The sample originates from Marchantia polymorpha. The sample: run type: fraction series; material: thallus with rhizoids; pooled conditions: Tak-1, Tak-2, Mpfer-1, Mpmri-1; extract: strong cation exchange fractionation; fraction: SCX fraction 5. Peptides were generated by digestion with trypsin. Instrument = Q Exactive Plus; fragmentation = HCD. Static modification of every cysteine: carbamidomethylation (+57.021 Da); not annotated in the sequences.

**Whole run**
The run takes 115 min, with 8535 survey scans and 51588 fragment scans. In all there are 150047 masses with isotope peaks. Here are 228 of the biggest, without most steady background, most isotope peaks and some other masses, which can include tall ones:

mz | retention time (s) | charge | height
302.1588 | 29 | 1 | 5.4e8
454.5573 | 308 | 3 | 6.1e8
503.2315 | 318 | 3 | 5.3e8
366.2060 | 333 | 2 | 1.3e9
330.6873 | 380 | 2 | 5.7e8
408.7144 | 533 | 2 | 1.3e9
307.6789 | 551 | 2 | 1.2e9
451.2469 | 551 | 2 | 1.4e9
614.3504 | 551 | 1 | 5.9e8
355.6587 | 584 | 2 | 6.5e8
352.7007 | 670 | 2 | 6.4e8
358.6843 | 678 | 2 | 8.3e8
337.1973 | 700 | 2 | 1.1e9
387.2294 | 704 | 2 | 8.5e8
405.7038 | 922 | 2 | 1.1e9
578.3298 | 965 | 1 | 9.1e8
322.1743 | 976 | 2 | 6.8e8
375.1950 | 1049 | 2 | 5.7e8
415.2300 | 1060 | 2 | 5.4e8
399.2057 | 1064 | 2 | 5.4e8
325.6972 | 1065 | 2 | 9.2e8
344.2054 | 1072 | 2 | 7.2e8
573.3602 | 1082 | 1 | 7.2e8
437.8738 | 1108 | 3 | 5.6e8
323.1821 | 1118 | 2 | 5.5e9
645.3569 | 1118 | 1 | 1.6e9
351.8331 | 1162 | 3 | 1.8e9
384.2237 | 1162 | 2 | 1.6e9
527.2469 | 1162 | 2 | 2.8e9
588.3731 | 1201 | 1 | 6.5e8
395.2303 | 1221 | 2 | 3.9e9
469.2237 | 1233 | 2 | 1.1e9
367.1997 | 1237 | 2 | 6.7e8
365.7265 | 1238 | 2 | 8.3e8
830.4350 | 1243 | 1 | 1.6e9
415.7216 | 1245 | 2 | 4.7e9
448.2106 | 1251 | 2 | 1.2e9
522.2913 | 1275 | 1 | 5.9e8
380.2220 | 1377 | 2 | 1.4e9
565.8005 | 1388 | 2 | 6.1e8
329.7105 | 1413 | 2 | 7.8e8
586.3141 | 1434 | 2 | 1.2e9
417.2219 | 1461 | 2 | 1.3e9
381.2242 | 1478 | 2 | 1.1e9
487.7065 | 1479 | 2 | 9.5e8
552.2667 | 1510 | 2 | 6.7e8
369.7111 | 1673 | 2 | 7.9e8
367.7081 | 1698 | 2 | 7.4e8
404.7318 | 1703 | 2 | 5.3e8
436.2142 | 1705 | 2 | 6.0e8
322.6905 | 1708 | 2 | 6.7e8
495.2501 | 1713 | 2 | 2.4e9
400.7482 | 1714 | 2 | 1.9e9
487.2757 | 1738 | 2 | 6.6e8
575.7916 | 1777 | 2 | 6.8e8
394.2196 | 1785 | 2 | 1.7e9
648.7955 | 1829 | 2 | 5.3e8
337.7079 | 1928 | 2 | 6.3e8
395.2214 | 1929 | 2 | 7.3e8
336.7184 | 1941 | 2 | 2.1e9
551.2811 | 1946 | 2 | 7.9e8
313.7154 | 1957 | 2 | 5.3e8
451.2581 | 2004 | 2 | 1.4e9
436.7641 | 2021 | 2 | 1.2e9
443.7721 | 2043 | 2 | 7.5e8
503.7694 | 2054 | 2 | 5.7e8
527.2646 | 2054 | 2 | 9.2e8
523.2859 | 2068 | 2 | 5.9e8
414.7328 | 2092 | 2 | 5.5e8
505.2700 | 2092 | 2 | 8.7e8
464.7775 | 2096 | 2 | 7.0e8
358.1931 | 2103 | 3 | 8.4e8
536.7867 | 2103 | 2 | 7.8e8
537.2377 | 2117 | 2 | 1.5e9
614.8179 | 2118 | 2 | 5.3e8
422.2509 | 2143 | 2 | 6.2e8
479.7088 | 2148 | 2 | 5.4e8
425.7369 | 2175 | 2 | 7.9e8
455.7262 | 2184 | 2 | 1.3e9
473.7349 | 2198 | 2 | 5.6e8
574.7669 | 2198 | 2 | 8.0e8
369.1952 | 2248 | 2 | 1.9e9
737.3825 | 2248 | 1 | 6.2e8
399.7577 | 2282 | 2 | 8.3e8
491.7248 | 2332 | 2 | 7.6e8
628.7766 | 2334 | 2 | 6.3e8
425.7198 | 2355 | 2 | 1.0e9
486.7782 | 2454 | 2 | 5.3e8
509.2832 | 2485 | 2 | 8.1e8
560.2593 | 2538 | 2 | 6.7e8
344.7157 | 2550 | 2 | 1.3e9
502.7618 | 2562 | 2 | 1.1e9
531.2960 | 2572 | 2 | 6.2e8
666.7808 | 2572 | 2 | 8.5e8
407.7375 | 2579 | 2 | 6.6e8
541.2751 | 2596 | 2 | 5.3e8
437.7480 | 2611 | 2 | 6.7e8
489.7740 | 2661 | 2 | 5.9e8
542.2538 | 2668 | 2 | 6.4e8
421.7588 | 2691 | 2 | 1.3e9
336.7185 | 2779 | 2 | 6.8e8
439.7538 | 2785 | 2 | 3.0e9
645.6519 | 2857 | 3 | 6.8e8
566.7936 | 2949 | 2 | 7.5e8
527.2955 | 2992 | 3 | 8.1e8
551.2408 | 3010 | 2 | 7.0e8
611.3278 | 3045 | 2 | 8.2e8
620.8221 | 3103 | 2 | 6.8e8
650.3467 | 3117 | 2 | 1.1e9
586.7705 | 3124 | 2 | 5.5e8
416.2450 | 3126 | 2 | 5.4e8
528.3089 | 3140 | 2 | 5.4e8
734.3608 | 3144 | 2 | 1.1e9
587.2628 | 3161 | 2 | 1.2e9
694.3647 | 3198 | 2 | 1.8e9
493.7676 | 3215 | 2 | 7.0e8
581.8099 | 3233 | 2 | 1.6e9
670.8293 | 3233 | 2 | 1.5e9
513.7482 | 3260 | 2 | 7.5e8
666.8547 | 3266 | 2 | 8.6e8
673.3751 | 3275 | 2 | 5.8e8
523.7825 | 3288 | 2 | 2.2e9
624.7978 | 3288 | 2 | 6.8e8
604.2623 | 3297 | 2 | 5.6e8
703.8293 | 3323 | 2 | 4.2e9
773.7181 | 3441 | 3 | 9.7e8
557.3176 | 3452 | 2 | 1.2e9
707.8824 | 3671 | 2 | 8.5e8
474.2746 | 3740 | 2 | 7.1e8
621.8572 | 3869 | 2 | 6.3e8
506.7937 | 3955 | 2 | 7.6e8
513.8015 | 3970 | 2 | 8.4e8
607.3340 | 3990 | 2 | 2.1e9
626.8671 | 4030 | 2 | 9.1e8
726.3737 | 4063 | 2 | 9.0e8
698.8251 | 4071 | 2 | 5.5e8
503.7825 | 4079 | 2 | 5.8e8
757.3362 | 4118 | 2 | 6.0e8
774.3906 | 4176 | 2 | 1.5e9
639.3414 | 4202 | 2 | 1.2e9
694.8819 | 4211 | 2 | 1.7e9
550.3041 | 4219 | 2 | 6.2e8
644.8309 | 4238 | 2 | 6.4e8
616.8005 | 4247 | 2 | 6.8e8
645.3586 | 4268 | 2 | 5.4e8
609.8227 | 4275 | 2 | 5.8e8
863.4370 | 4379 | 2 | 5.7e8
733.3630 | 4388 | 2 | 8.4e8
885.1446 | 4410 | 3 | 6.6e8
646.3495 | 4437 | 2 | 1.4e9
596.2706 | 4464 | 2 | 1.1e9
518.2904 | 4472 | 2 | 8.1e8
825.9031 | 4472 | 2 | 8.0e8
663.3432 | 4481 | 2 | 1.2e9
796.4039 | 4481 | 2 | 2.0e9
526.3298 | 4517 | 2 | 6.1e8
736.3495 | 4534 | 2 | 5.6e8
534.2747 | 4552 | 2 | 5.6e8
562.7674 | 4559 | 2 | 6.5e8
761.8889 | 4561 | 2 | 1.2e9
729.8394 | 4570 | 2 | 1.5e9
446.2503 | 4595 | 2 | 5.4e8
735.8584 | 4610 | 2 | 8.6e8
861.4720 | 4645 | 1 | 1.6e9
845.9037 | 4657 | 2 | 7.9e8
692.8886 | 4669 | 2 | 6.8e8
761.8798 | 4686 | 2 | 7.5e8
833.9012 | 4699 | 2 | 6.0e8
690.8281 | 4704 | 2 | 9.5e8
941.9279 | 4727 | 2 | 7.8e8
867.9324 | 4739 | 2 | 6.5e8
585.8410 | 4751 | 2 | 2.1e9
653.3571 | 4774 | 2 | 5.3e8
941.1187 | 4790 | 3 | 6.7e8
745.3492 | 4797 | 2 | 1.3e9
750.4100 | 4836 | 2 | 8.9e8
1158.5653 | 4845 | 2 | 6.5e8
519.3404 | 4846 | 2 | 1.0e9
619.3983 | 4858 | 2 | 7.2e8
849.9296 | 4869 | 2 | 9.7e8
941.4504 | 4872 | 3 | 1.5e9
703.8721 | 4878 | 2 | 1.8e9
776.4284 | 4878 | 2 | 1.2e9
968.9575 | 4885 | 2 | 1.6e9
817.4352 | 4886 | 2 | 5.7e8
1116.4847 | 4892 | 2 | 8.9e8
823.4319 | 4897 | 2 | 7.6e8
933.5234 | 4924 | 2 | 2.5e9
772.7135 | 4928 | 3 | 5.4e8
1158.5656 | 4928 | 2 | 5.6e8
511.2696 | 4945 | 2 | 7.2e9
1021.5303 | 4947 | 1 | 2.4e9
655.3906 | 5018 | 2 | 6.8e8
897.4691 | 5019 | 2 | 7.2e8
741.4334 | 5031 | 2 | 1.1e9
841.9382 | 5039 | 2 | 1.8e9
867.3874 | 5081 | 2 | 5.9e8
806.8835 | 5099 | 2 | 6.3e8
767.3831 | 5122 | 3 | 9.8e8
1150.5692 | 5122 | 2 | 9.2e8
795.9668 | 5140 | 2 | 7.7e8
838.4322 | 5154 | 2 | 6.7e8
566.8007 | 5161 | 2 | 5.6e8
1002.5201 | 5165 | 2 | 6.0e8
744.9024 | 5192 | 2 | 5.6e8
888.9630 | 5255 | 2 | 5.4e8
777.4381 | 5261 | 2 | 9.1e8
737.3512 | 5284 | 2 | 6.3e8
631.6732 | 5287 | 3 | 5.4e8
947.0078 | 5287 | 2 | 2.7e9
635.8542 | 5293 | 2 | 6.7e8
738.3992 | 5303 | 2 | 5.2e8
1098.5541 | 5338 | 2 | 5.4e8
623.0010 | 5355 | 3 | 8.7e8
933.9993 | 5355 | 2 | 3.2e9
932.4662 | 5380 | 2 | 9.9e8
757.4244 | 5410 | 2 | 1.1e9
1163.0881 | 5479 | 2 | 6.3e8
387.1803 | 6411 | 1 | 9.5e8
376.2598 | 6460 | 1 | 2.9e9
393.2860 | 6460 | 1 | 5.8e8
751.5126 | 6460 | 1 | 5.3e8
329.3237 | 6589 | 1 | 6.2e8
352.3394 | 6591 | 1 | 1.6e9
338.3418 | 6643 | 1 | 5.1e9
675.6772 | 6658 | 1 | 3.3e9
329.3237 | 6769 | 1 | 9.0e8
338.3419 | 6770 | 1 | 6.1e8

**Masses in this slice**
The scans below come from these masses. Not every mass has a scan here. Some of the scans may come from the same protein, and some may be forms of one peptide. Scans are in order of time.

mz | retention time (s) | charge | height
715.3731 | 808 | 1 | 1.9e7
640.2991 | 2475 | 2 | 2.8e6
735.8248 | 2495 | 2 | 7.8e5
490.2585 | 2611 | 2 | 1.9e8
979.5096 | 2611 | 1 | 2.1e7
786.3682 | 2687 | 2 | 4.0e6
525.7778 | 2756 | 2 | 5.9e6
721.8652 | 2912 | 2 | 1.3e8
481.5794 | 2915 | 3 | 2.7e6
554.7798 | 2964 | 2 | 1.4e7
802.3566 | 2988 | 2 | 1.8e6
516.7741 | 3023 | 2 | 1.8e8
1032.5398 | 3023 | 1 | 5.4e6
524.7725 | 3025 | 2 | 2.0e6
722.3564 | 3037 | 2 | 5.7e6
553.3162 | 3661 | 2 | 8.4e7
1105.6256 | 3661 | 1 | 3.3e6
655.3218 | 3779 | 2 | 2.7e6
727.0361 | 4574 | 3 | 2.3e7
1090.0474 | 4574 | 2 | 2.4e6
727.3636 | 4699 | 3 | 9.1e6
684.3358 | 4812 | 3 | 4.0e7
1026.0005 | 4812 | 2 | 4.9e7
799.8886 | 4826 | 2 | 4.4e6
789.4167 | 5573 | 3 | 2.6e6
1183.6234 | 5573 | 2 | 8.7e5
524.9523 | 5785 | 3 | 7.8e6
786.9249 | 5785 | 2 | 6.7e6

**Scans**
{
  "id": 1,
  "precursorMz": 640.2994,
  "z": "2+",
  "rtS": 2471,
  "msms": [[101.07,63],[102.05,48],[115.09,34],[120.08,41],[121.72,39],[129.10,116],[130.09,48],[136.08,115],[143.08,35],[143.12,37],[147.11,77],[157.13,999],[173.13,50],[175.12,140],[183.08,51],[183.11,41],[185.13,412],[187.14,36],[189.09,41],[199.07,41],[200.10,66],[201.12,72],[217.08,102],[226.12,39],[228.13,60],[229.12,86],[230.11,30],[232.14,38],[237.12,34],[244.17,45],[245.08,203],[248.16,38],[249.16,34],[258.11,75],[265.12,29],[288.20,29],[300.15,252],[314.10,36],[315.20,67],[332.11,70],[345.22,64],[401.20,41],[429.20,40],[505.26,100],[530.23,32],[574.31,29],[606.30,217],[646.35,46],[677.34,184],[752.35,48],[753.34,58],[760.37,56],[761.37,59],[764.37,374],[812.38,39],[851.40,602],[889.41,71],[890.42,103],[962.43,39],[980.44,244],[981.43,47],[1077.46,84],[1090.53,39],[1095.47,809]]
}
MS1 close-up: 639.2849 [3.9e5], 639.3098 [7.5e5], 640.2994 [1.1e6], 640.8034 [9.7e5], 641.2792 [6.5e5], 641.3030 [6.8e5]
Proposed peptide: AIDESSATCGLR
Match confidence: almost certain
Peak labels: 102.05 imm(E); 157.13 a2; 175.12 y1; 185.13 b2; 189.09 ES-CO internal; 199.07 ES-H2O internal; 201.12 ID-CO internal; 217.08 ES internal; 229.12 ID internal; 245.08 DE internal; 288.20 y2; 300.15 b3; 314.10 DES-H2O internal; 332.11 DES internal; 401.20 a4; 429.20 b4; 505.26 y4; 606.30 y5; 677.34 y6; 764.37 y7; 851.40 y8; 962.43 y9-H2O; 980.44 y9; 1077.46 y10-H2O; 1095.47 y10

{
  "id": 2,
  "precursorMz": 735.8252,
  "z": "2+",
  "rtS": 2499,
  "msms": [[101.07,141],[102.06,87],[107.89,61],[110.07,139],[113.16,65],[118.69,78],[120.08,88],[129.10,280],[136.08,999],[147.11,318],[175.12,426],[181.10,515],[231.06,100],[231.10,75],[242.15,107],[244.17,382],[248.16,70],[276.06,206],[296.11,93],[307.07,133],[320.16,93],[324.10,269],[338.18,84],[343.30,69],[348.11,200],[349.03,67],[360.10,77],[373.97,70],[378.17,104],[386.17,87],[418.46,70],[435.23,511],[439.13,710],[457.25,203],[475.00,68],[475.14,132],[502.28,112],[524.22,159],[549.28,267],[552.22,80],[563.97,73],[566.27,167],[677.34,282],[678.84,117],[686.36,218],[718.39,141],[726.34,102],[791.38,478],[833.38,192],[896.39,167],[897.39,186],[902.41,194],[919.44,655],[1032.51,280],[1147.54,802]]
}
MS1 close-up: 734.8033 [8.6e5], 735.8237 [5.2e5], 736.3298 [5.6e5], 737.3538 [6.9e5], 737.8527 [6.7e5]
Proposed peptide: YCDIQNQNPYR
Match confidence: almost certain
Peak labels: 101.07 imm(Q); 136.08 imm(Y); 175.12 y1; 242.15 IQ internal; 276.06 CD internal; 296.11 a2; 324.10 b2; 338.18 y2; 435.23 y3; 439.13 b3; 524.22 a4; 549.28 y4; 552.22 b4; 677.34 y5; 791.38 y6; 902.41 y7-NH3; 919.44 y7; 1032.51 y8; 1147.54 y9

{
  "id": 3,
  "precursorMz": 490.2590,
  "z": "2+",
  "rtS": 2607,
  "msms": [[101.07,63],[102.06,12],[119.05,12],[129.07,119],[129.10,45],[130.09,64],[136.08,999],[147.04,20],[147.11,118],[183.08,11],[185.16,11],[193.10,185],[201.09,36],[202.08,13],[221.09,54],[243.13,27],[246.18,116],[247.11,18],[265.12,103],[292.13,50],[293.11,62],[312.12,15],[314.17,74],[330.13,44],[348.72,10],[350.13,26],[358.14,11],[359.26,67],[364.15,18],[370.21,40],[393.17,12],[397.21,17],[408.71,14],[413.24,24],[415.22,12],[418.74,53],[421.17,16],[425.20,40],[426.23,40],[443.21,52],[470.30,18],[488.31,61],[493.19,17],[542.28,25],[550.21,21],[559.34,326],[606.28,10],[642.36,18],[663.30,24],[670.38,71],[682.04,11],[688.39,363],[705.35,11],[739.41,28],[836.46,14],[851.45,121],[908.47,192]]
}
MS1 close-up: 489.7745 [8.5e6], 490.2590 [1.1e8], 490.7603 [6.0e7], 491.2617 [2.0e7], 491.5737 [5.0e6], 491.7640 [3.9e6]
Proposed peptide: AGYEAELVK
Match confidence: almost certain
Peak labels: 101.07 a2; 102.06 imm(E); 129.07 b2; 129.10 y1-H2O; 130.09 y1-NH3; 136.08 imm(Y); 147.11 y1; 183.08 EA-H2O internal; 193.10 GY-CO internal; 201.09 EA internal; 221.09 GY internal; 243.13 EL internal; 246.18 y2; 265.12 YE-CO internal; 292.13 b3; 293.11 YE internal; 312.12 EAE-H2O internal; 314.17 AEL internal; 330.13 EAE internal; 350.13 GYE internal; 359.26 y3; 364.15 YEA internal; 393.17 a4; 413.24 AELV internal; 421.17 b4; 426.23 y7++; 443.21 EAEL internal; 470.30 y4-H2O; 488.31 y4; 493.19 YEAE internal; 559.34 y5; 670.38 y6-H2O; 688.39 y6; 851.45 y7; 908.47 y8

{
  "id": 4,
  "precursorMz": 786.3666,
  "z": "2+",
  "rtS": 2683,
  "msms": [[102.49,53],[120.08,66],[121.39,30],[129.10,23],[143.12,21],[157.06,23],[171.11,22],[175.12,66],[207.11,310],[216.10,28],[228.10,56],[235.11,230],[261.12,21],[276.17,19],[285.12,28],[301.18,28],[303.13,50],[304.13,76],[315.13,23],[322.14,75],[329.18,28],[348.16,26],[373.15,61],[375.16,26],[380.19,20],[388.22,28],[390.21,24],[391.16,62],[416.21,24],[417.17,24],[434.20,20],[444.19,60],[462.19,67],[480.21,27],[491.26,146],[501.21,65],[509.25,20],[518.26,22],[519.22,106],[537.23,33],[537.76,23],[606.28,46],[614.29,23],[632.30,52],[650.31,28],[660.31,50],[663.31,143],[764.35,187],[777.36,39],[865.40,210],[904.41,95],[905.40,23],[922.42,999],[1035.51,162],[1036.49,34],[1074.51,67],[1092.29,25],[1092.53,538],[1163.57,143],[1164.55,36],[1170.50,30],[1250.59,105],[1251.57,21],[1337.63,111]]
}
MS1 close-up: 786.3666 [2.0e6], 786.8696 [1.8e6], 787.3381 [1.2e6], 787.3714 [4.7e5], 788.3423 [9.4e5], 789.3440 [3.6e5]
Proposed peptide: SFSSAGLGTTGDTNTR
Match confidence: almost certain
Peak labels: 120.08 imm(F); 143.12 GL-CO internal; 171.11 GL internal; 175.12 y1; 207.11 a2; 216.10 TN internal; 235.11 b2; 276.17 y2; 303.13 SSAG internal; 304.13 b3-H2O; 322.14 b3; 329.18 SAGL internal; 390.21 y3; 391.16 b4-H2O; 462.19 b5-H2O; 480.21 b5; 491.26 y4; 509.25 y10-H2O++; 518.26 y10++; 519.22 b6-H2O; 537.23 b6; 537.76 y11-H2O++; 606.28 y5; 632.30 b7-H2O; 650.31 b7; 660.31 y14-H2O++; 663.31 y6; 764.35 y7; 777.36 p-H2O++; 865.40 y8; 904.41 y9-H2O; 905.40 y9-NH3; 922.42 y9; 1035.51 y10; 1074.51 y11-H2O; 1092.53 y11; 1163.57 y12; 1250.59 y13; 1337.63 y14

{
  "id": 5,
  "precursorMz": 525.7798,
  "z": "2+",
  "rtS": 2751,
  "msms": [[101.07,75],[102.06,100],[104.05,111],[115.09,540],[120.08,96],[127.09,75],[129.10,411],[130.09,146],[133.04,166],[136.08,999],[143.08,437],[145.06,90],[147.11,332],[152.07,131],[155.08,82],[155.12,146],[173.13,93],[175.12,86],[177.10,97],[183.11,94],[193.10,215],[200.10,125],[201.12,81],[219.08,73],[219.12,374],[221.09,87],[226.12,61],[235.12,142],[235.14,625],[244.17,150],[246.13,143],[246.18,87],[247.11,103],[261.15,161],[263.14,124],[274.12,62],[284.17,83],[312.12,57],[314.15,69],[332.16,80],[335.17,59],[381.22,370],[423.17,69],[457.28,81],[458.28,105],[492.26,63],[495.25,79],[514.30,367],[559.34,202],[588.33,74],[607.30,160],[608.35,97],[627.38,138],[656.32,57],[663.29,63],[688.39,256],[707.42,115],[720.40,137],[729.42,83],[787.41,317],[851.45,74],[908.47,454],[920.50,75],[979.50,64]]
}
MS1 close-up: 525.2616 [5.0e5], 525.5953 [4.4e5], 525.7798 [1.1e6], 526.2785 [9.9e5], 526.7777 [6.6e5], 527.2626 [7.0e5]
Against scan 3, the neutral mass is about 71.04 Da heavier. Recurring here: scan 3's y1, y2, y5, y6, y7 and y8. Shifted by that mass: that scan's b2 to 200.10 (b3 here).
Proposed peptide: AAGYEAELVK
Match confidence: highly likely
Peak labels: 102.06 imm(E); 115.09 a2; 129.10 y1-H2O; 130.09 y1-NH3; 136.08 imm(Y); 143.08 b2; 147.11 y1; 200.10 b3; 246.18 y2; 559.34 y5; 688.39 y6; 851.45 y7; 908.47 y8; 979.50 y9

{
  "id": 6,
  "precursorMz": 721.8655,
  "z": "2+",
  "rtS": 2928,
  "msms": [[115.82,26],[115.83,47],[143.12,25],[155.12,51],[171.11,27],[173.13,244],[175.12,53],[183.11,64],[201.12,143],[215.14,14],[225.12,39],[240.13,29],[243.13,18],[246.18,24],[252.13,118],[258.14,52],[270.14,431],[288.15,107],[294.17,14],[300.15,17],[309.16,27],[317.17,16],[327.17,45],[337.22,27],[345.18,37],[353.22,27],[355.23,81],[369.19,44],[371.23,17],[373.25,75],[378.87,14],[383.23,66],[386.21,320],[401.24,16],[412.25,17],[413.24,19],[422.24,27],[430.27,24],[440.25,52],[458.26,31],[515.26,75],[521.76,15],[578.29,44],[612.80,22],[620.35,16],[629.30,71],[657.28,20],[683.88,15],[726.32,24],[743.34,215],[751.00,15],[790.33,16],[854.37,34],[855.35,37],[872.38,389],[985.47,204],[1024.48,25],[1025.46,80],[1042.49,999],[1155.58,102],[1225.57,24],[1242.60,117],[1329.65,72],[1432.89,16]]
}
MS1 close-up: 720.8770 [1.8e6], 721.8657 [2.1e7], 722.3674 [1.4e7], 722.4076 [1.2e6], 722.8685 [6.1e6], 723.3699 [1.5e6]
Proposed peptide: LSSIGLENNEPNR
Match confidence: almost certain
Peak labels: 143.12 IG-CO internal; 171.11 IG internal; 173.13 a2; 175.12 y1; 183.11 b2-H2O; 201.12 b2; 215.14 LE-CO internal; 225.12 LE-H2O internal; 240.13 SIG-H2O internal; 243.13 LE internal; 258.14 SIG internal; 270.14 b3-H2O; 288.15 b3; 300.15 GLE internal; 345.18 SSIG internal; 369.19 y3-NH3; 371.23 SIGL internal; 373.25 a4; 383.23 b4-H2O; 386.21 y3; 401.24 b4; 413.24 IGLE internal; 430.27 a5; 440.25 b5-H2O; 458.26 b5; 515.26 y4; 578.29 y10++; 612.80 y11-H2O++; 629.30 y5; 726.32 y6-NH3; 743.34 y6; 854.37 y7-H2O; 855.35 y7-NH3; 872.38 y7; 985.47 y8; 1024.48 y9-H2O; 1025.46 y9-NH3; 1042.49 y9; 1155.58 y10; 1225.57 y11-NH3; 1242.60 y11; 1329.65 y12

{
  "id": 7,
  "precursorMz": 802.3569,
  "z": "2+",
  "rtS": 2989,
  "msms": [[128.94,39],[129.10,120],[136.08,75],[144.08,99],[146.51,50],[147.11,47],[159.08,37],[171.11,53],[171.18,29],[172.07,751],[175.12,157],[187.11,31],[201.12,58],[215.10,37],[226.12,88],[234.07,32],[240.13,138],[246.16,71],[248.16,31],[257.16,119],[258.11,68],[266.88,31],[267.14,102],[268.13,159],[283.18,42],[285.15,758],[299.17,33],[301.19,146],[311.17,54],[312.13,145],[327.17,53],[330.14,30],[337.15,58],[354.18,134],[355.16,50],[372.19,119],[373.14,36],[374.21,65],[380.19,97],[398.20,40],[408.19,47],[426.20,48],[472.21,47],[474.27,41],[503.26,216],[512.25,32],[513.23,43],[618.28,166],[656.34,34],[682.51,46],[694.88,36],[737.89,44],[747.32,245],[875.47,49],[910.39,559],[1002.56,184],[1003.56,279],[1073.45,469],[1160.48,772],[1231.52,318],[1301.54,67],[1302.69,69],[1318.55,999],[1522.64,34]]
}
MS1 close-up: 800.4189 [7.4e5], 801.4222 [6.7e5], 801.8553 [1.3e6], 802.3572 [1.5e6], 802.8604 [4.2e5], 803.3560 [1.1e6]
Proposed peptide: NGLSASYYEDEQAR with an M+1 precursor
Match confidence: almost certain
Peak labels: 136.08 imm(Y); 144.08 a2; 159.08 SA internal; 171.11 GL internal; 172.07 b2; 175.12 y1; 201.12 LS internal; 246.16 y2; 257.16 a3; 258.11 EQ internal; 267.14 b3-H2O; 268.13 b3-NH3; 285.15 b3; 354.18 b4-H2O; 355.16 b4-NH3; 372.19 b4; 374.21 y3; 426.20 b5-NH3; 503.26 y4; 513.23 b6-NH3; 618.28 y5; 747.32 y6; 910.39 y7; 1073.45 y8; 1160.48 y9; 1231.52 y10; 1318.55 y11

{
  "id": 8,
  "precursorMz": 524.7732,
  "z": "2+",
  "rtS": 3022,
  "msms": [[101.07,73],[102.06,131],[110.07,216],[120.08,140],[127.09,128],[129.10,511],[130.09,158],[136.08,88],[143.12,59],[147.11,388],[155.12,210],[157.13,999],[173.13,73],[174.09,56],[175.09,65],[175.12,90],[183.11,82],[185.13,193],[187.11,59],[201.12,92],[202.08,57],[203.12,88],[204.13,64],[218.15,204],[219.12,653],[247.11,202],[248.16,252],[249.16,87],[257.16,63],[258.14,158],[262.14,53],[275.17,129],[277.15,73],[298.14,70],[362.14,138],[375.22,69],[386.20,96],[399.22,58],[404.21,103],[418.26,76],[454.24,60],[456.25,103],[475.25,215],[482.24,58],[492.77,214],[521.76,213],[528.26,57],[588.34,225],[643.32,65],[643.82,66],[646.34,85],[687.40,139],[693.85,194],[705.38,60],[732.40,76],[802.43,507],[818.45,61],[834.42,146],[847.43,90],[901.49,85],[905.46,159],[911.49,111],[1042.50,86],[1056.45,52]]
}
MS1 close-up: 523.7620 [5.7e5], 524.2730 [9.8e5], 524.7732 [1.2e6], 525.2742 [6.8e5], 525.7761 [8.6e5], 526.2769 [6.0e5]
Proposed peptide: M[+15.9949]VDVLAEQK
Match confidence: almost certain
Peak labels: 101.07 imm(Q); 102.06 imm(E); 129.10 y1-H2O; 130.09 y1-NH3; 147.11 y1; 183.11 b2-CH4SO; 219.12 a2; 247.11 b2; 257.16 y2-H2O; 258.14 y2-NH3; 275.17 y2; 298.14 b3-CH4SO; 362.14 b3; 386.20 y3-H2O; 404.21 y3; 475.25 y4; 492.77 p-CH4SO++; 588.34 y5; 687.40 y6; 802.43 y7

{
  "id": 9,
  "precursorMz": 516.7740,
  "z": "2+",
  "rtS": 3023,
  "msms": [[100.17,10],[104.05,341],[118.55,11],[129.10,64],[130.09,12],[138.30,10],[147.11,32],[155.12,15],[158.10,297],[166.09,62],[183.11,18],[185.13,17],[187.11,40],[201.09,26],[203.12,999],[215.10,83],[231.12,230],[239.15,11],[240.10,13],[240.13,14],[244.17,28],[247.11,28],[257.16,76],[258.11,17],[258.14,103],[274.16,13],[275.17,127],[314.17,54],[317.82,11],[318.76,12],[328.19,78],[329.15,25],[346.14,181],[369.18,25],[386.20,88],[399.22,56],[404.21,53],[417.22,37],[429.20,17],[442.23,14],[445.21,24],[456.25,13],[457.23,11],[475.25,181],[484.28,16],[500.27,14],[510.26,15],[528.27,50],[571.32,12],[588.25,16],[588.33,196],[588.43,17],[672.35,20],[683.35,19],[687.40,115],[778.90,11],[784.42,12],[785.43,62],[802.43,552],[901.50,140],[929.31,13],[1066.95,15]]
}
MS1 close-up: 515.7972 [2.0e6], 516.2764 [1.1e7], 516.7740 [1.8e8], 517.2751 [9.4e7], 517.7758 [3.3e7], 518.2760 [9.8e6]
Relative to scan 8, this peptide measures about 16.00 Da lighter. Shared peaks include that scan's y1, y2, y3, y4, y5, y6 and y7. Moved by the same mass: that scan's b2 to 231.12, b3 to 346.14.
Proposed peptide: MVDVLAEQK
Match confidence: almost certain
Peak labels: 104.05 imm(M); 129.10 y1-H2O; 130.09 y1-NH3; 147.11 y1; 185.13 LA internal; 187.11 VD-CO internal; 201.09 AE internal; 203.12 a2; 215.10 VD internal; 231.12 b2; 240.10 EQ-H2O internal; 257.16 y2-H2O; 258.11 EQ internal; 258.14 y2-NH3; 275.17 y2; 314.17 VDV internal; 328.19 DVL internal; 329.15 AEQ internal; 346.14 b3; 386.20 y3-H2O; 399.22 DVLA internal; 404.21 y3; 417.22 a4; 442.23 LAEQ internal; 445.21 b4; 475.25 y4; 588.33 y5; 687.40 y6; 784.42 y7-H2O; 802.43 y7; 901.50 y8

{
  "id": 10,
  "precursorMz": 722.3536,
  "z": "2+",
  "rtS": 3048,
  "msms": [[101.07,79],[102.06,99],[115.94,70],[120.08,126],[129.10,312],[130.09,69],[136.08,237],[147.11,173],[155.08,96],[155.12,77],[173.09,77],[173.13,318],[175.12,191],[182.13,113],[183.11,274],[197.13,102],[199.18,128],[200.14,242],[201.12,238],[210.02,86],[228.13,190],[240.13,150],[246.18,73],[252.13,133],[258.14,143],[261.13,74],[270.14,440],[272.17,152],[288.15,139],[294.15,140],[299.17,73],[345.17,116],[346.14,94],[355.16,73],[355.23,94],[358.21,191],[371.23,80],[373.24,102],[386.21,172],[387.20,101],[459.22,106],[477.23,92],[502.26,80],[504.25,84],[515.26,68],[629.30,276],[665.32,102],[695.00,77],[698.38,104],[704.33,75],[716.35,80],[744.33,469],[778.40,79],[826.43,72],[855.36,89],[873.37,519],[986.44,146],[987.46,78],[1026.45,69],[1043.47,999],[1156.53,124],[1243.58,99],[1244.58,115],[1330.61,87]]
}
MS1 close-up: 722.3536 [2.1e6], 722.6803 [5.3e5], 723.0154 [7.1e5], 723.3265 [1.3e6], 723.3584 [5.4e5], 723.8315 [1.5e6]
Against scan 6, the neutral mass is about 0.98 Da heavier. Recurring here: that scan's b2, b3, y1, y3, y4 and y5. Moved by the same mass: that scan's y6 to 744.33, y7 to 873.37, y8 to 986.44, y9 to 1043.47, y11 to 1243.58.
Proposed peptide: LSSIGLEN[+0.9840]NEPNR
Match confidence: highly likely
Peak labels: 102.06 imm(E); 173.13 a2; 175.12 y1; 183.11 b2-H2O; 201.12 b2; 240.13 SIG-H2O internal; 258.14 SIG internal; 270.14 b3-H2O; 288.15 b3; 345.17 SSIG internal; 371.23 SIGL internal; 386.21 y3; 515.26 y4; 629.30 y5; 744.33 y6; 855.36 y7-H2O; 873.37 y7; 986.44 y8; 1026.45 y9-NH3; 1043.47 y9; 1243.58 y11; 1244.58 y11 isotope; 1330.61 y12

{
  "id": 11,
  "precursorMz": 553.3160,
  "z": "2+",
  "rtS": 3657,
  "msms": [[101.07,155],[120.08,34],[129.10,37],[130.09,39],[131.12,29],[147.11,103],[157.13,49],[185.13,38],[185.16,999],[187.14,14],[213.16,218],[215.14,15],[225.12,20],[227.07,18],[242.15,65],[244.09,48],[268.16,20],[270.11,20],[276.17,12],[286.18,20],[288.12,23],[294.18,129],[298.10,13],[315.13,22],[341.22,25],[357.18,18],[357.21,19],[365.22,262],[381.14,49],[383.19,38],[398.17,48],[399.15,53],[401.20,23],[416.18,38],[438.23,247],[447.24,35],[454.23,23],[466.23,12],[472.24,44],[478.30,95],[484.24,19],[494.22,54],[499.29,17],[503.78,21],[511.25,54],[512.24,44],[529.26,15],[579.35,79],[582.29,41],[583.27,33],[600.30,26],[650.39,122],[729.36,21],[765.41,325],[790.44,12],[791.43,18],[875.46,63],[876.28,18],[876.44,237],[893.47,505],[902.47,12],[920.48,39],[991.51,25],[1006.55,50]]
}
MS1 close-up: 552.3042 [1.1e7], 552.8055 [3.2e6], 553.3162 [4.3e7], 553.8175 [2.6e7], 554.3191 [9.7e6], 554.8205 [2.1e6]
Proposed peptide: VIQDATIAFK
Match confidence: almost certain
Peak labels: 101.07 imm(Q); 120.08 imm(F); 129.10 y1-H2O; 130.09 y1-NH3; 147.11 y1; 185.16 a2; 187.14 TI-CO internal; 213.16 b2; 215.14 TI internal; 242.15 IQ internal; 244.09 QD internal; 268.16 ATI-H2O internal; 270.11 DAT-H2O internal; 276.17 y2-H2O; 286.18 ATI internal; 288.12 DAT internal; 294.18 y2; 315.13 QDA internal; 341.22 b3; 357.18 IQD internal; 357.21 ATIA internal; 365.22 y3; 401.20 DATI internal; 416.18 QDAT internal; 438.23 b4-H2O; 447.24 y8++; 478.30 y4; 503.78 y9++; 579.35 y5; 650.39 y6; 765.41 y7; 875.46 y8-H2O; 876.44 y8-NH3; 893.47 y8; 1006.55 y9

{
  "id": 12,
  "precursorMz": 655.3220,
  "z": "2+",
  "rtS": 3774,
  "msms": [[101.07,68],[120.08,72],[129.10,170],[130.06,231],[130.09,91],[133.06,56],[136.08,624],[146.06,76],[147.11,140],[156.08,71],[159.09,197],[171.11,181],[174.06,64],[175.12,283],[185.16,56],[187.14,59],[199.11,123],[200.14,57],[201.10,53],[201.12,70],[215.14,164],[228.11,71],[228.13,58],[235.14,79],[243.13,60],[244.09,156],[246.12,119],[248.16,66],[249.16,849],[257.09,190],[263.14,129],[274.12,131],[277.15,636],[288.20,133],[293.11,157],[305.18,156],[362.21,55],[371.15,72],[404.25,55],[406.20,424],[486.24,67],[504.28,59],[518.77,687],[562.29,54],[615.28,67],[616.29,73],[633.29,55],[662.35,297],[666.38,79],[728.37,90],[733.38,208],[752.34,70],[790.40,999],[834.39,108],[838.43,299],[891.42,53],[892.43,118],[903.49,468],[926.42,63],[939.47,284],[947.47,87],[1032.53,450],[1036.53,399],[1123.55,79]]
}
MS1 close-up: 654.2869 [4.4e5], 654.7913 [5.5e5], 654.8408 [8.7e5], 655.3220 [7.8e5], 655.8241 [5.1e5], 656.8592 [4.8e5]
Proposed peptide: WSPTGDYVVSAK
Match confidence: almost certain
Peak labels: 129.10 y1-H2O; 130.09 y1-NH3; 136.08 imm(Y); 147.11 y1; 159.09 imm(W); 200.14 y2-H2O; 201.12 y2-NH3; 246.12 a2; 274.12 b2; 305.18 y3; 362.21 YVV internal; 371.15 PTGD internal; 404.25 y4; 518.77 y10++; 562.29 y11++; 633.29 PTGDYV internal; 666.38 y6; 838.43 y8; 939.47 y9; 1036.53 y10; 1123.55 y11
Likely also present: LYEIGAGTSEIR [z=2] - 175.12 y1; 277.15 b2; 288.20 y2; 406.20 b3; 504.28 y4; 662.35 y6; 733.38 y7; 790.40 y8; 903.49 y9; 1032.53 y10

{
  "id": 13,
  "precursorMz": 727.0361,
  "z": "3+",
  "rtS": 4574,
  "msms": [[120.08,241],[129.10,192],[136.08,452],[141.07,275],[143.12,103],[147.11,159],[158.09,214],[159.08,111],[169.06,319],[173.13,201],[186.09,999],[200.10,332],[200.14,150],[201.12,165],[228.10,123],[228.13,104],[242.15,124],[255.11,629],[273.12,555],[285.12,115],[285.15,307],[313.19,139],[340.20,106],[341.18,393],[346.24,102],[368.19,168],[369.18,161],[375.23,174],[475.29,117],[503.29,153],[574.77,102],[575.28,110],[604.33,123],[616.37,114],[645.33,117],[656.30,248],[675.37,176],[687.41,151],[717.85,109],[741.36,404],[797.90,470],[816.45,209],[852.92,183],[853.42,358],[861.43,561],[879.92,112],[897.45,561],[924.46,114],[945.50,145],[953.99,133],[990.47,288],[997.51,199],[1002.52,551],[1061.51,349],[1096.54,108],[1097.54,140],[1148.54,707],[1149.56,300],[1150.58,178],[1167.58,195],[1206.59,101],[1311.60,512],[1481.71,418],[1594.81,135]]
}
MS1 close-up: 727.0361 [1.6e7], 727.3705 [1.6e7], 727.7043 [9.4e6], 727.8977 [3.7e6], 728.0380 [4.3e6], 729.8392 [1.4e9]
Proposed peptide: ANSLAQLGLYSAEGEAEEAKK
Match confidence: almost certain
Peak labels: 129.10 y1-H2O; 136.08 imm(Y); 141.07 SA-H2O internal; 147.11 y1; 158.09 a2; 159.08 SA internal; 169.06 b2-NH3; 173.13 SL-CO internal; 186.09 b2; 200.10 AQ internal; 200.14 AK internal; 201.12 SL internal; 242.15 QL internal; 255.11 b3-H2O; 273.12 b3; 313.19 LAQ internal; 346.24 y3; 368.19 b4-H2O; 369.18 b4-NH3; 475.29 y4; 574.77 y11++; 604.33 y5; 656.30 y12++; 675.37 y6; 741.36 y14++; 797.90 y15++; 852.92 y16-H2O++; 853.42 y16-NH3++; 861.43 y8; 897.45 y17++; 953.99 y18++; 990.47 y9; 997.51 y19++; 1061.51 y10; 1148.54 y11; 1311.60 y12; 1481.71 y14

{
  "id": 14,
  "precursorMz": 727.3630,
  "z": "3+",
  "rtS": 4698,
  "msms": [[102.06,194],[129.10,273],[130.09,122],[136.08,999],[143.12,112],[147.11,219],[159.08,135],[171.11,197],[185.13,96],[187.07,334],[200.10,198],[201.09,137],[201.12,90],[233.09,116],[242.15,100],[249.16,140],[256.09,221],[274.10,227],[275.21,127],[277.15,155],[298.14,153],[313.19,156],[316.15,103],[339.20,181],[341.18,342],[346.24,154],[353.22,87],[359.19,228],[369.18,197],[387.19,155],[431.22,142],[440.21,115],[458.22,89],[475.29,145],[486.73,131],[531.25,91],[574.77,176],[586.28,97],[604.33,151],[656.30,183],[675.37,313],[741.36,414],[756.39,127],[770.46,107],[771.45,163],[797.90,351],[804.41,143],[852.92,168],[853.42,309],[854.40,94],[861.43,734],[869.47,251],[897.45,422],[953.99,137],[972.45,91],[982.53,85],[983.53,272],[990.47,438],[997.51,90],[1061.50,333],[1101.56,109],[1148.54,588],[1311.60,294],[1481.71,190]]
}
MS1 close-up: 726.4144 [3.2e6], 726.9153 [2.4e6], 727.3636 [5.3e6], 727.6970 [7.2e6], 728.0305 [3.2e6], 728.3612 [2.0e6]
Relative to scan 13, this peptide measures about 0.98 Da heavier. The peaks in common include that scan's y12, y12++, y14, y14++, y15++, y17++, y18++ and y19++. Moved by the same mass: scan 13's b2 to 187.07, b3 to 274.10.
Proposed peptide: AN[+0.9840]SLAQLGLYSAEGEAEEAKK
Match confidence: almost certain
Peak labels: 102.06 imm(E); 129.10 y1-H2O; 130.09 y1-NH3; 136.08 imm(Y); 143.12 LG-CO internal; 147.11 y1; 159.08 a2; 171.11 LG internal; 185.13 LA internal; 187.07 b2; 200.10 AQ internal; 201.09 AE internal; 201.12 SL internal; 242.15 QL internal; 249.16 LY-CO internal; 256.09 b3-H2O; 274.10 b3; 275.21 y2; 277.15 LY internal; 298.14 N[+0.9840]SL-H2O internal; 313.19 LAQ internal; 316.15 N[+0.9840]SL internal; 346.24 y3; 359.19 a4; 369.18 b4-H2O; 387.19 b4; 431.22 y8++; 440.21 b5-H2O; 458.22 b5; 475.29 y4; 486.73 y9-H2O++; 531.25 y10++; 574.77 y11++; 586.28 b6; 604.33 y5; 656.30 y12++; 675.37 y6; 741.36 y14++; 756.39 b8; 797.90 y15++; 804.41 y7; 852.92 y16-H2O++; 853.42 y16-NH3++; 861.43 y8; 869.47 b9; 897.45 y17++; 953.99 y18++; 972.45 y9-H2O; 990.47 y9; 997.51 y19++; 1061.50 y10; 1101.56 b11-H2O; 1148.54 y11; 1311.60 y12; 1481.71 y14

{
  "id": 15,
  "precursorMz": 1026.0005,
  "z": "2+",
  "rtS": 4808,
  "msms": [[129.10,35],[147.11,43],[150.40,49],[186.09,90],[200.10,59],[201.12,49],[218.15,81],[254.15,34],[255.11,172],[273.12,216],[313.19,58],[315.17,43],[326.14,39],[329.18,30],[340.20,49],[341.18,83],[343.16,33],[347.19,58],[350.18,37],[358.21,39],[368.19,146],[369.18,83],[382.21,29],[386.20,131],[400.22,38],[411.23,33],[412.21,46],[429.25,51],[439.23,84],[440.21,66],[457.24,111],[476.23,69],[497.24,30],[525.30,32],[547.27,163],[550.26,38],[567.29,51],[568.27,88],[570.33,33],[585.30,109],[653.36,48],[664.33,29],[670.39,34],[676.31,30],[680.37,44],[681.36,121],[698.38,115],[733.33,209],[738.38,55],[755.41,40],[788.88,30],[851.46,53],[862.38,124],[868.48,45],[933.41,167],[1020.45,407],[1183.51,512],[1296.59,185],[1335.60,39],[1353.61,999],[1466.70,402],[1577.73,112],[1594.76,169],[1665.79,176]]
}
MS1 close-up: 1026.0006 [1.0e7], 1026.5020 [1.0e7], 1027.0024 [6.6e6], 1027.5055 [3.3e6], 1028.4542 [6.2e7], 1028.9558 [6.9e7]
Relative to scan 13, this peptide measures about 128.10 Da lighter. Shared peaks include scan 13's b2, b3 and y1. Shifted by that mass: that scan's y3 to 218.15 (y2 here), y4 to 347.19 (y3 here), y5 to 476.23 (y4 here), y6 to 547.27 (y5 here), y8 to 733.33 (y7 here).
Proposed peptide: ANSLAQLGLYSAEGEAEEAK
Match confidence: almost certain
Peak labels: 129.10 y1-H2O; 147.11 y1; 186.09 b2; 200.10 AQ internal; 201.12 y2-NH3; 218.15 y2; 255.11 b3-H2O; 273.12 b3; 313.19 LAQ internal; 315.17 NSL internal; 329.18 y3-H2O; 347.19 y3; 358.21 a4; 368.19 b4-H2O; 369.18 b4-NH3; 386.20 b4; 400.22 SLAQ internal; 429.25 a5; 439.23 b5-H2O; 440.21 b5-NH3; 457.24 b5; 476.23 y4; 547.27 y5; 567.29 b6-H2O; 568.27 b6-NH3; 585.30 b6; 670.39 a7; 676.31 y6; 680.37 b7-H2O; 681.36 b7-NH3; 698.38 b7; 733.33 y7; 738.38 b8-NH3; 755.41 b8; 788.88 y15-H2O++; 851.46 b9-NH3; 862.38 y8; 868.48 b9; 933.41 y9; 1020.45 y10; 1183.51 y11; 1296.59 y12; 1335.60 y13-H2O; 1353.61 y13; 1466.70 y14; 1577.73 y15-NH3; 1594.76 y15; 1665.79 y16

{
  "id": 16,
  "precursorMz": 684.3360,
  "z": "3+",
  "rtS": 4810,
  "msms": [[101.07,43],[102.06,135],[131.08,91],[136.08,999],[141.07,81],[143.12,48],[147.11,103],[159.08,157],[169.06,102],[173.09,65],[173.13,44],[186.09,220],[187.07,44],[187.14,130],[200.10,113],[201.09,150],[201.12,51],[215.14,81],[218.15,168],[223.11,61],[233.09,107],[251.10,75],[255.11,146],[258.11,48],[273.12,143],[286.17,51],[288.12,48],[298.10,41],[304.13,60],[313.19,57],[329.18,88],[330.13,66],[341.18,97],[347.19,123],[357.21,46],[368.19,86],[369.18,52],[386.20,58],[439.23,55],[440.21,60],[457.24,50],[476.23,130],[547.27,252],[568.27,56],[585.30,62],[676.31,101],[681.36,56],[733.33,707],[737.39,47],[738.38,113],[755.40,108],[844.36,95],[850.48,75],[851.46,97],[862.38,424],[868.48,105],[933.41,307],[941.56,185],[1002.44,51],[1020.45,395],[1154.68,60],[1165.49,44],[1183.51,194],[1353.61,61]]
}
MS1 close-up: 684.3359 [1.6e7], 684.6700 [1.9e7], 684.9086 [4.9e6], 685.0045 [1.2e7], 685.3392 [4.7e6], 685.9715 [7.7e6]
Same neutral mass as scan 15, at another charge and at about the same time. Shared peaks include scan 15's y5, y6, y7, y8, y9, y10, y11 and y13.
Proposed peptide: ANSLAQLGLYSAEGEAEEAK
Match confidence: almost certain
Peak labels: 101.07 imm(Q); 102.06 imm(E); 131.08 SA-CO internal; 136.08 imm(Y); 141.07 SA-H2O internal; 147.11 y1; 159.08 SA internal; 169.06 b2-NH3; 173.09 AE-CO internal; 186.09 b2; 187.07 EG internal; 200.10 AQ internal; 201.09 AE internal; 201.12 y2-NH3; 218.15 y2; 223.11 YS-CO internal; 233.09 YS-H2O internal; 251.10 YS internal; 255.11 b3-H2O; 258.11 AEG internal; 273.12 b3; 288.12 SAE internal; 313.19 LAQ internal; 329.18 y3-H2O; 330.13 EAE internal; 347.19 y3; 368.19 b4-H2O; 369.18 b4-NH3; 386.20 b4; 439.23 b5-H2O; 440.21 b5-NH3; 457.24 b5; 476.23 y4; 547.27 y5; 568.27 b6-NH3; 585.30 b6; 676.31 y6; 681.36 b7-NH3; 733.33 y7; 737.39 b8-H2O; 738.38 b8-NH3; 755.40 b8; 844.36 y8-H2O; 850.48 b9-H2O; 851.46 b9-NH3; 862.38 y8; 868.48 b9; 933.41 y9; 1002.44 y10-H2O; 1020.45 y10; 1165.49 y11-H2O; 1183.51 y11; 1353.61 y13
Likely also present: TLAAAPIVADSLVK [z=2] - 215.14 b2; 286.17 b3; 357.21 b4; 941.56 y9; 1154.68 y12

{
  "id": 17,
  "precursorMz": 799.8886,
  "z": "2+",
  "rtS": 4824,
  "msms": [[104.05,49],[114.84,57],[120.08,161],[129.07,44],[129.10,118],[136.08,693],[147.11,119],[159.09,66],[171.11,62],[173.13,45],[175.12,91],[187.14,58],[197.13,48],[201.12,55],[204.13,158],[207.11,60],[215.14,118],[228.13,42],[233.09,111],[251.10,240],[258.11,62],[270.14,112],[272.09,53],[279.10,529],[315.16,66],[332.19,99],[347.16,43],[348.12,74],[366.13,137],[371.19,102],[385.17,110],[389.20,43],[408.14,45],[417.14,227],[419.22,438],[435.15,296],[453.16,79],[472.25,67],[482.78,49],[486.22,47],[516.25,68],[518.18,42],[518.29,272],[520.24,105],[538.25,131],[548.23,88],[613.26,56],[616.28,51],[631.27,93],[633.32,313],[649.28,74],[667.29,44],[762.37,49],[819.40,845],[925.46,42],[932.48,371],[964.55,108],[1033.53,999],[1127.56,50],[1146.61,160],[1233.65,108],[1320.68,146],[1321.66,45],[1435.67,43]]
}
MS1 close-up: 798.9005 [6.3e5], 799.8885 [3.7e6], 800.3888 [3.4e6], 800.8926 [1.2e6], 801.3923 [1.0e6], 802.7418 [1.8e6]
Proposed peptide: YDSSITIWDVSQGK
Match confidence: almost certain
Peak labels: 129.10 y1-H2O; 136.08 imm(Y); 147.11 y1; 159.09 imm(W); 173.13 SI-CO internal; 187.14 IT-CO internal; 197.13 IT-H2O internal; 201.12 SI internal; 204.13 y2; 215.14 IT internal; 251.10 a2; 279.10 b2; 315.16 y3-NH3; 332.19 y3; 348.12 b3-H2O; 366.13 b3; 389.20 SSIT internal; 419.22 y4; 435.15 b4-H2O; 453.16 b4; 516.25 TIWD internal; 518.29 y5; 548.23 b5-H2O; 633.32 y6; 649.28 b6-H2O; 667.29 b6; 819.40 y7; 932.48 y8; 1033.53 y9; 1146.61 y10; 1233.65 y11; 1320.68 y12

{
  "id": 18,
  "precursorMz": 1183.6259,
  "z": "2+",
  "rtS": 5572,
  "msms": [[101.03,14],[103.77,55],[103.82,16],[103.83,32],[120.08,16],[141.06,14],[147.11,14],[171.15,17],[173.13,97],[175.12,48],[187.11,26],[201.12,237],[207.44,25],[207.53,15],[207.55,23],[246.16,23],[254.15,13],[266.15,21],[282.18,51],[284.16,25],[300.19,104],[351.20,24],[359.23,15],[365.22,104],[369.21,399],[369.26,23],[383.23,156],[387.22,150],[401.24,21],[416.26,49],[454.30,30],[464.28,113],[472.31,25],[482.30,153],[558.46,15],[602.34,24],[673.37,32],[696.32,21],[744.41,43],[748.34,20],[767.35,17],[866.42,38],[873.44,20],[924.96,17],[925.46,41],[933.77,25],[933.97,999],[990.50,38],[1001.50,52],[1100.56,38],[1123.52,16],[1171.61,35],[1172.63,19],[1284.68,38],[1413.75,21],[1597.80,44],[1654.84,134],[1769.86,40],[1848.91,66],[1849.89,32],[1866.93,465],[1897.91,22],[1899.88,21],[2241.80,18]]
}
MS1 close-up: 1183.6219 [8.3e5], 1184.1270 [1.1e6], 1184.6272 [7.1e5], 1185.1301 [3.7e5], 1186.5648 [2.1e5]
Proposed peptide: TVVSIPN[+0.9840]GPSELAVQEAAWGLAR
Match confidence: almost certain
Peak labels: 173.13 a2; 175.12 y1; 187.11 VS internal; 201.12 b2; 246.16 y2; 282.18 b3-H2O; 300.19 b3; 359.23 y3; 369.21 b4-H2O; 387.22 b4; 416.26 y4; 482.30 b5-H2O; 602.34 y5; 673.37 y6; 744.41 y7; 873.44 y8; 924.96 y18-H2O++; 925.46 y18-NH3++; 933.97 y18++; 990.50 y19++; 1001.50 y9; 1100.56 y10; 1171.61 y11; 1413.75 y13; 1597.80 y15; 1654.84 y16; 1769.86 y17; 1848.91 y18-H2O; 1849.89 y18-NH3; 1866.93 y18

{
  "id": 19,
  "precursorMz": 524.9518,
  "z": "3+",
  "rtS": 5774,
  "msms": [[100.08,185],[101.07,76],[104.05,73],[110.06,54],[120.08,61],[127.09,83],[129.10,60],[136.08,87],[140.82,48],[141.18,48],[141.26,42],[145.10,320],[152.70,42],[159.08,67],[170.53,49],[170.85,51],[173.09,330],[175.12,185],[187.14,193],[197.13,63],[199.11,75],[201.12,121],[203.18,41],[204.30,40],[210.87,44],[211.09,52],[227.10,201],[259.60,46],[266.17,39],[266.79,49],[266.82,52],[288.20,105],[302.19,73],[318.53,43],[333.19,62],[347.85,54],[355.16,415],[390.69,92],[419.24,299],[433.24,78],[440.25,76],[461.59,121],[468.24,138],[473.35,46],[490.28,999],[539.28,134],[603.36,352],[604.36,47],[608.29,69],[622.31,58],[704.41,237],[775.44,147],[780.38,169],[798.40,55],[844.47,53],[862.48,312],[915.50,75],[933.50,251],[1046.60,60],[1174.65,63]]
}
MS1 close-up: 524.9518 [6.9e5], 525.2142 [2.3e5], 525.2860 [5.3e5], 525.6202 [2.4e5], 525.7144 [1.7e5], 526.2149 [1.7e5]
Proposed peptide: ATPEQIASATLAMLR
Match confidence: almost certain
Peak labels: 101.07 imm(Q); 104.05 imm(M); 145.10 a2; 159.08 AS internal; 173.09 b2; 175.12 y1; 199.11 TP internal; 227.10 PE internal; 288.20 y2; 302.19 y5++; 355.16 PEQ internal; 419.24 y3; 468.24 PEQI internal; 490.28 y4; 539.28 PEQIA internal; 603.36 y5; 622.31 b6-H2O; 704.41 y6; 775.44 y7; 780.38 b8-H2O; 798.40 b8; 844.47 y8-H2O; 862.48 y8; 915.50 y9-H2O; 933.50 y9; 1046.60 y10; 1174.65 y11

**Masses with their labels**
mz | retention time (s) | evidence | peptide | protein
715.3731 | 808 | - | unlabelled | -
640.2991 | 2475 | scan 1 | AIDESSATCGLR | Fructose-bisphosphate aldolase (A0A176VZC8)
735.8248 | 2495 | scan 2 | YCDIQNQNPYR | a variant or close relative of Chitin-binding type-1 domain-containing protein (A0A176WR48)
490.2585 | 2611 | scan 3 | AGYEAELVK | Fructose-bisphosphate aldolase (A0A176VZC8)
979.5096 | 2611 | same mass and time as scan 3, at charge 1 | AGYEAELVK | Fructose-bisphosphate aldolase (A0A176VZC8)
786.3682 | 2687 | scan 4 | SFSSAGLGTTGDTNTR | a variant or close relative of Chitin-binding type-1 domain-containing protein (A0A176WR48)
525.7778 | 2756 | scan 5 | AAGYEAELVK | Fructose-bisphosphate aldolase (A0A176VZC8)
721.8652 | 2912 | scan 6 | LSSIGLENNEPNR | Fructose-bisphosphate aldolase (A0A176VZC8)
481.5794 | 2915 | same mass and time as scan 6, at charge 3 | LSSIGLENNEPNR | Fructose-bisphosphate aldolase (A0A176VZC8)
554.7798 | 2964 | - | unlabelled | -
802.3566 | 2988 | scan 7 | NGLSASYYEDEQAR with an M+1 precursor | Aladin seven-bladed propeller domain-containing protein (A0AAF6BLF9)
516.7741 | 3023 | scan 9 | MVDVLAEQK | Fructose-bisphosphate aldolase (A0A176VZC8)
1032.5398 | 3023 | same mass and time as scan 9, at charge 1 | MVDVLAEQK | Fructose-bisphosphate aldolase (A0A176VZC8)
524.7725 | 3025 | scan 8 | M[+15.9949]VDVLAEQK | Fructose-bisphosphate aldolase (A0A176VZC8)
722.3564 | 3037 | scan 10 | LSSIGLEN[+0.9840]NEPNR | Fructose-bisphosphate aldolase (A0A176VZC8)
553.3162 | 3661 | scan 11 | VIQDATIAFK | Chitin-binding type-1 domain-containing protein (A0A176WR48)
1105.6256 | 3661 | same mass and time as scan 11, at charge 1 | VIQDATIAFK | Chitin-binding type-1 domain-containing protein (A0A176WR48)
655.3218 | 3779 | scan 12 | WSPTGDYVVSAK | Aladin seven-bladed propeller domain-containing protein (A0AAF6BLF9)
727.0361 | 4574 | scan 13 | ANSLAQLGLYSAEGEAEEAKK | Fructose-bisphosphate aldolase (A0A176VZC8)
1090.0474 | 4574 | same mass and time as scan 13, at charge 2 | ANSLAQLGLYSAEGEAEEAKK | Fructose-bisphosphate aldolase (A0A176VZC8)
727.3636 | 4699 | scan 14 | AN[+0.9840]SLAQLGLYSAEGEAEEAKK | Fructose-bisphosphate aldolase (A0A176VZC8)
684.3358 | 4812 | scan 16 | ANSLAQLGLYSAEGEAEEAK | Fructose-bisphosphate aldolase (A0A176VZC8)
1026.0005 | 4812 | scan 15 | ANSLAQLGLYSAEGEAEEAK | Fructose-bisphosphate aldolase (A0A176VZC8)
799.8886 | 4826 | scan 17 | YDSSITIWDVSQGK | Aladin seven-bladed propeller domain-containing protein (A0AAF6BLF9)
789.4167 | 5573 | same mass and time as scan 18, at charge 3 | TVVSIPN[+0.9840]GPSELAVQEAAWGLAR | Fructose-bisphosphate aldolase (A0A176VZC8)
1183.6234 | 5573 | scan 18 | TVVSIPN[+0.9840]GPSELAVQEAAWGLAR | Fructose-bisphosphate aldolase (A0A176VZC8)
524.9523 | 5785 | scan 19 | ATPEQIASATLAMLR | Fructose-bisphosphate aldolase (A0A176VZC8)
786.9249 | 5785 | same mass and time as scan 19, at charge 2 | ATPEQIASATLAMLR | Fructose-bisphosphate aldolase (A0A176VZC8)

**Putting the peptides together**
- Scans 1, 3, 5, 6, 8, 9, 10, 13, 14, 15, 16, 18 and 19: 9 peptides of Fructose-bisphosphate aldolase (AXG93_3457s1020, A0A176VZC8). These scans cover residues 46-55, 69-93, 130-138, 186-208, 279-293 and 367-387 of its 557 residues.
- Scans 2, 4 and 11: 3 peptides of Chitin-binding type-1 domain-containing protein (AXG93_2841s1240, A0A176WR48) or of its close relatives.
- Scans 7, 12 and 17: 3 peptides of Aladin seven-bladed propeller domain-containing protein (Mp_5g23340, A0AAF6BLF9). These scans cover residues 58-71, 268-281 and 297-308 of its 478 residues.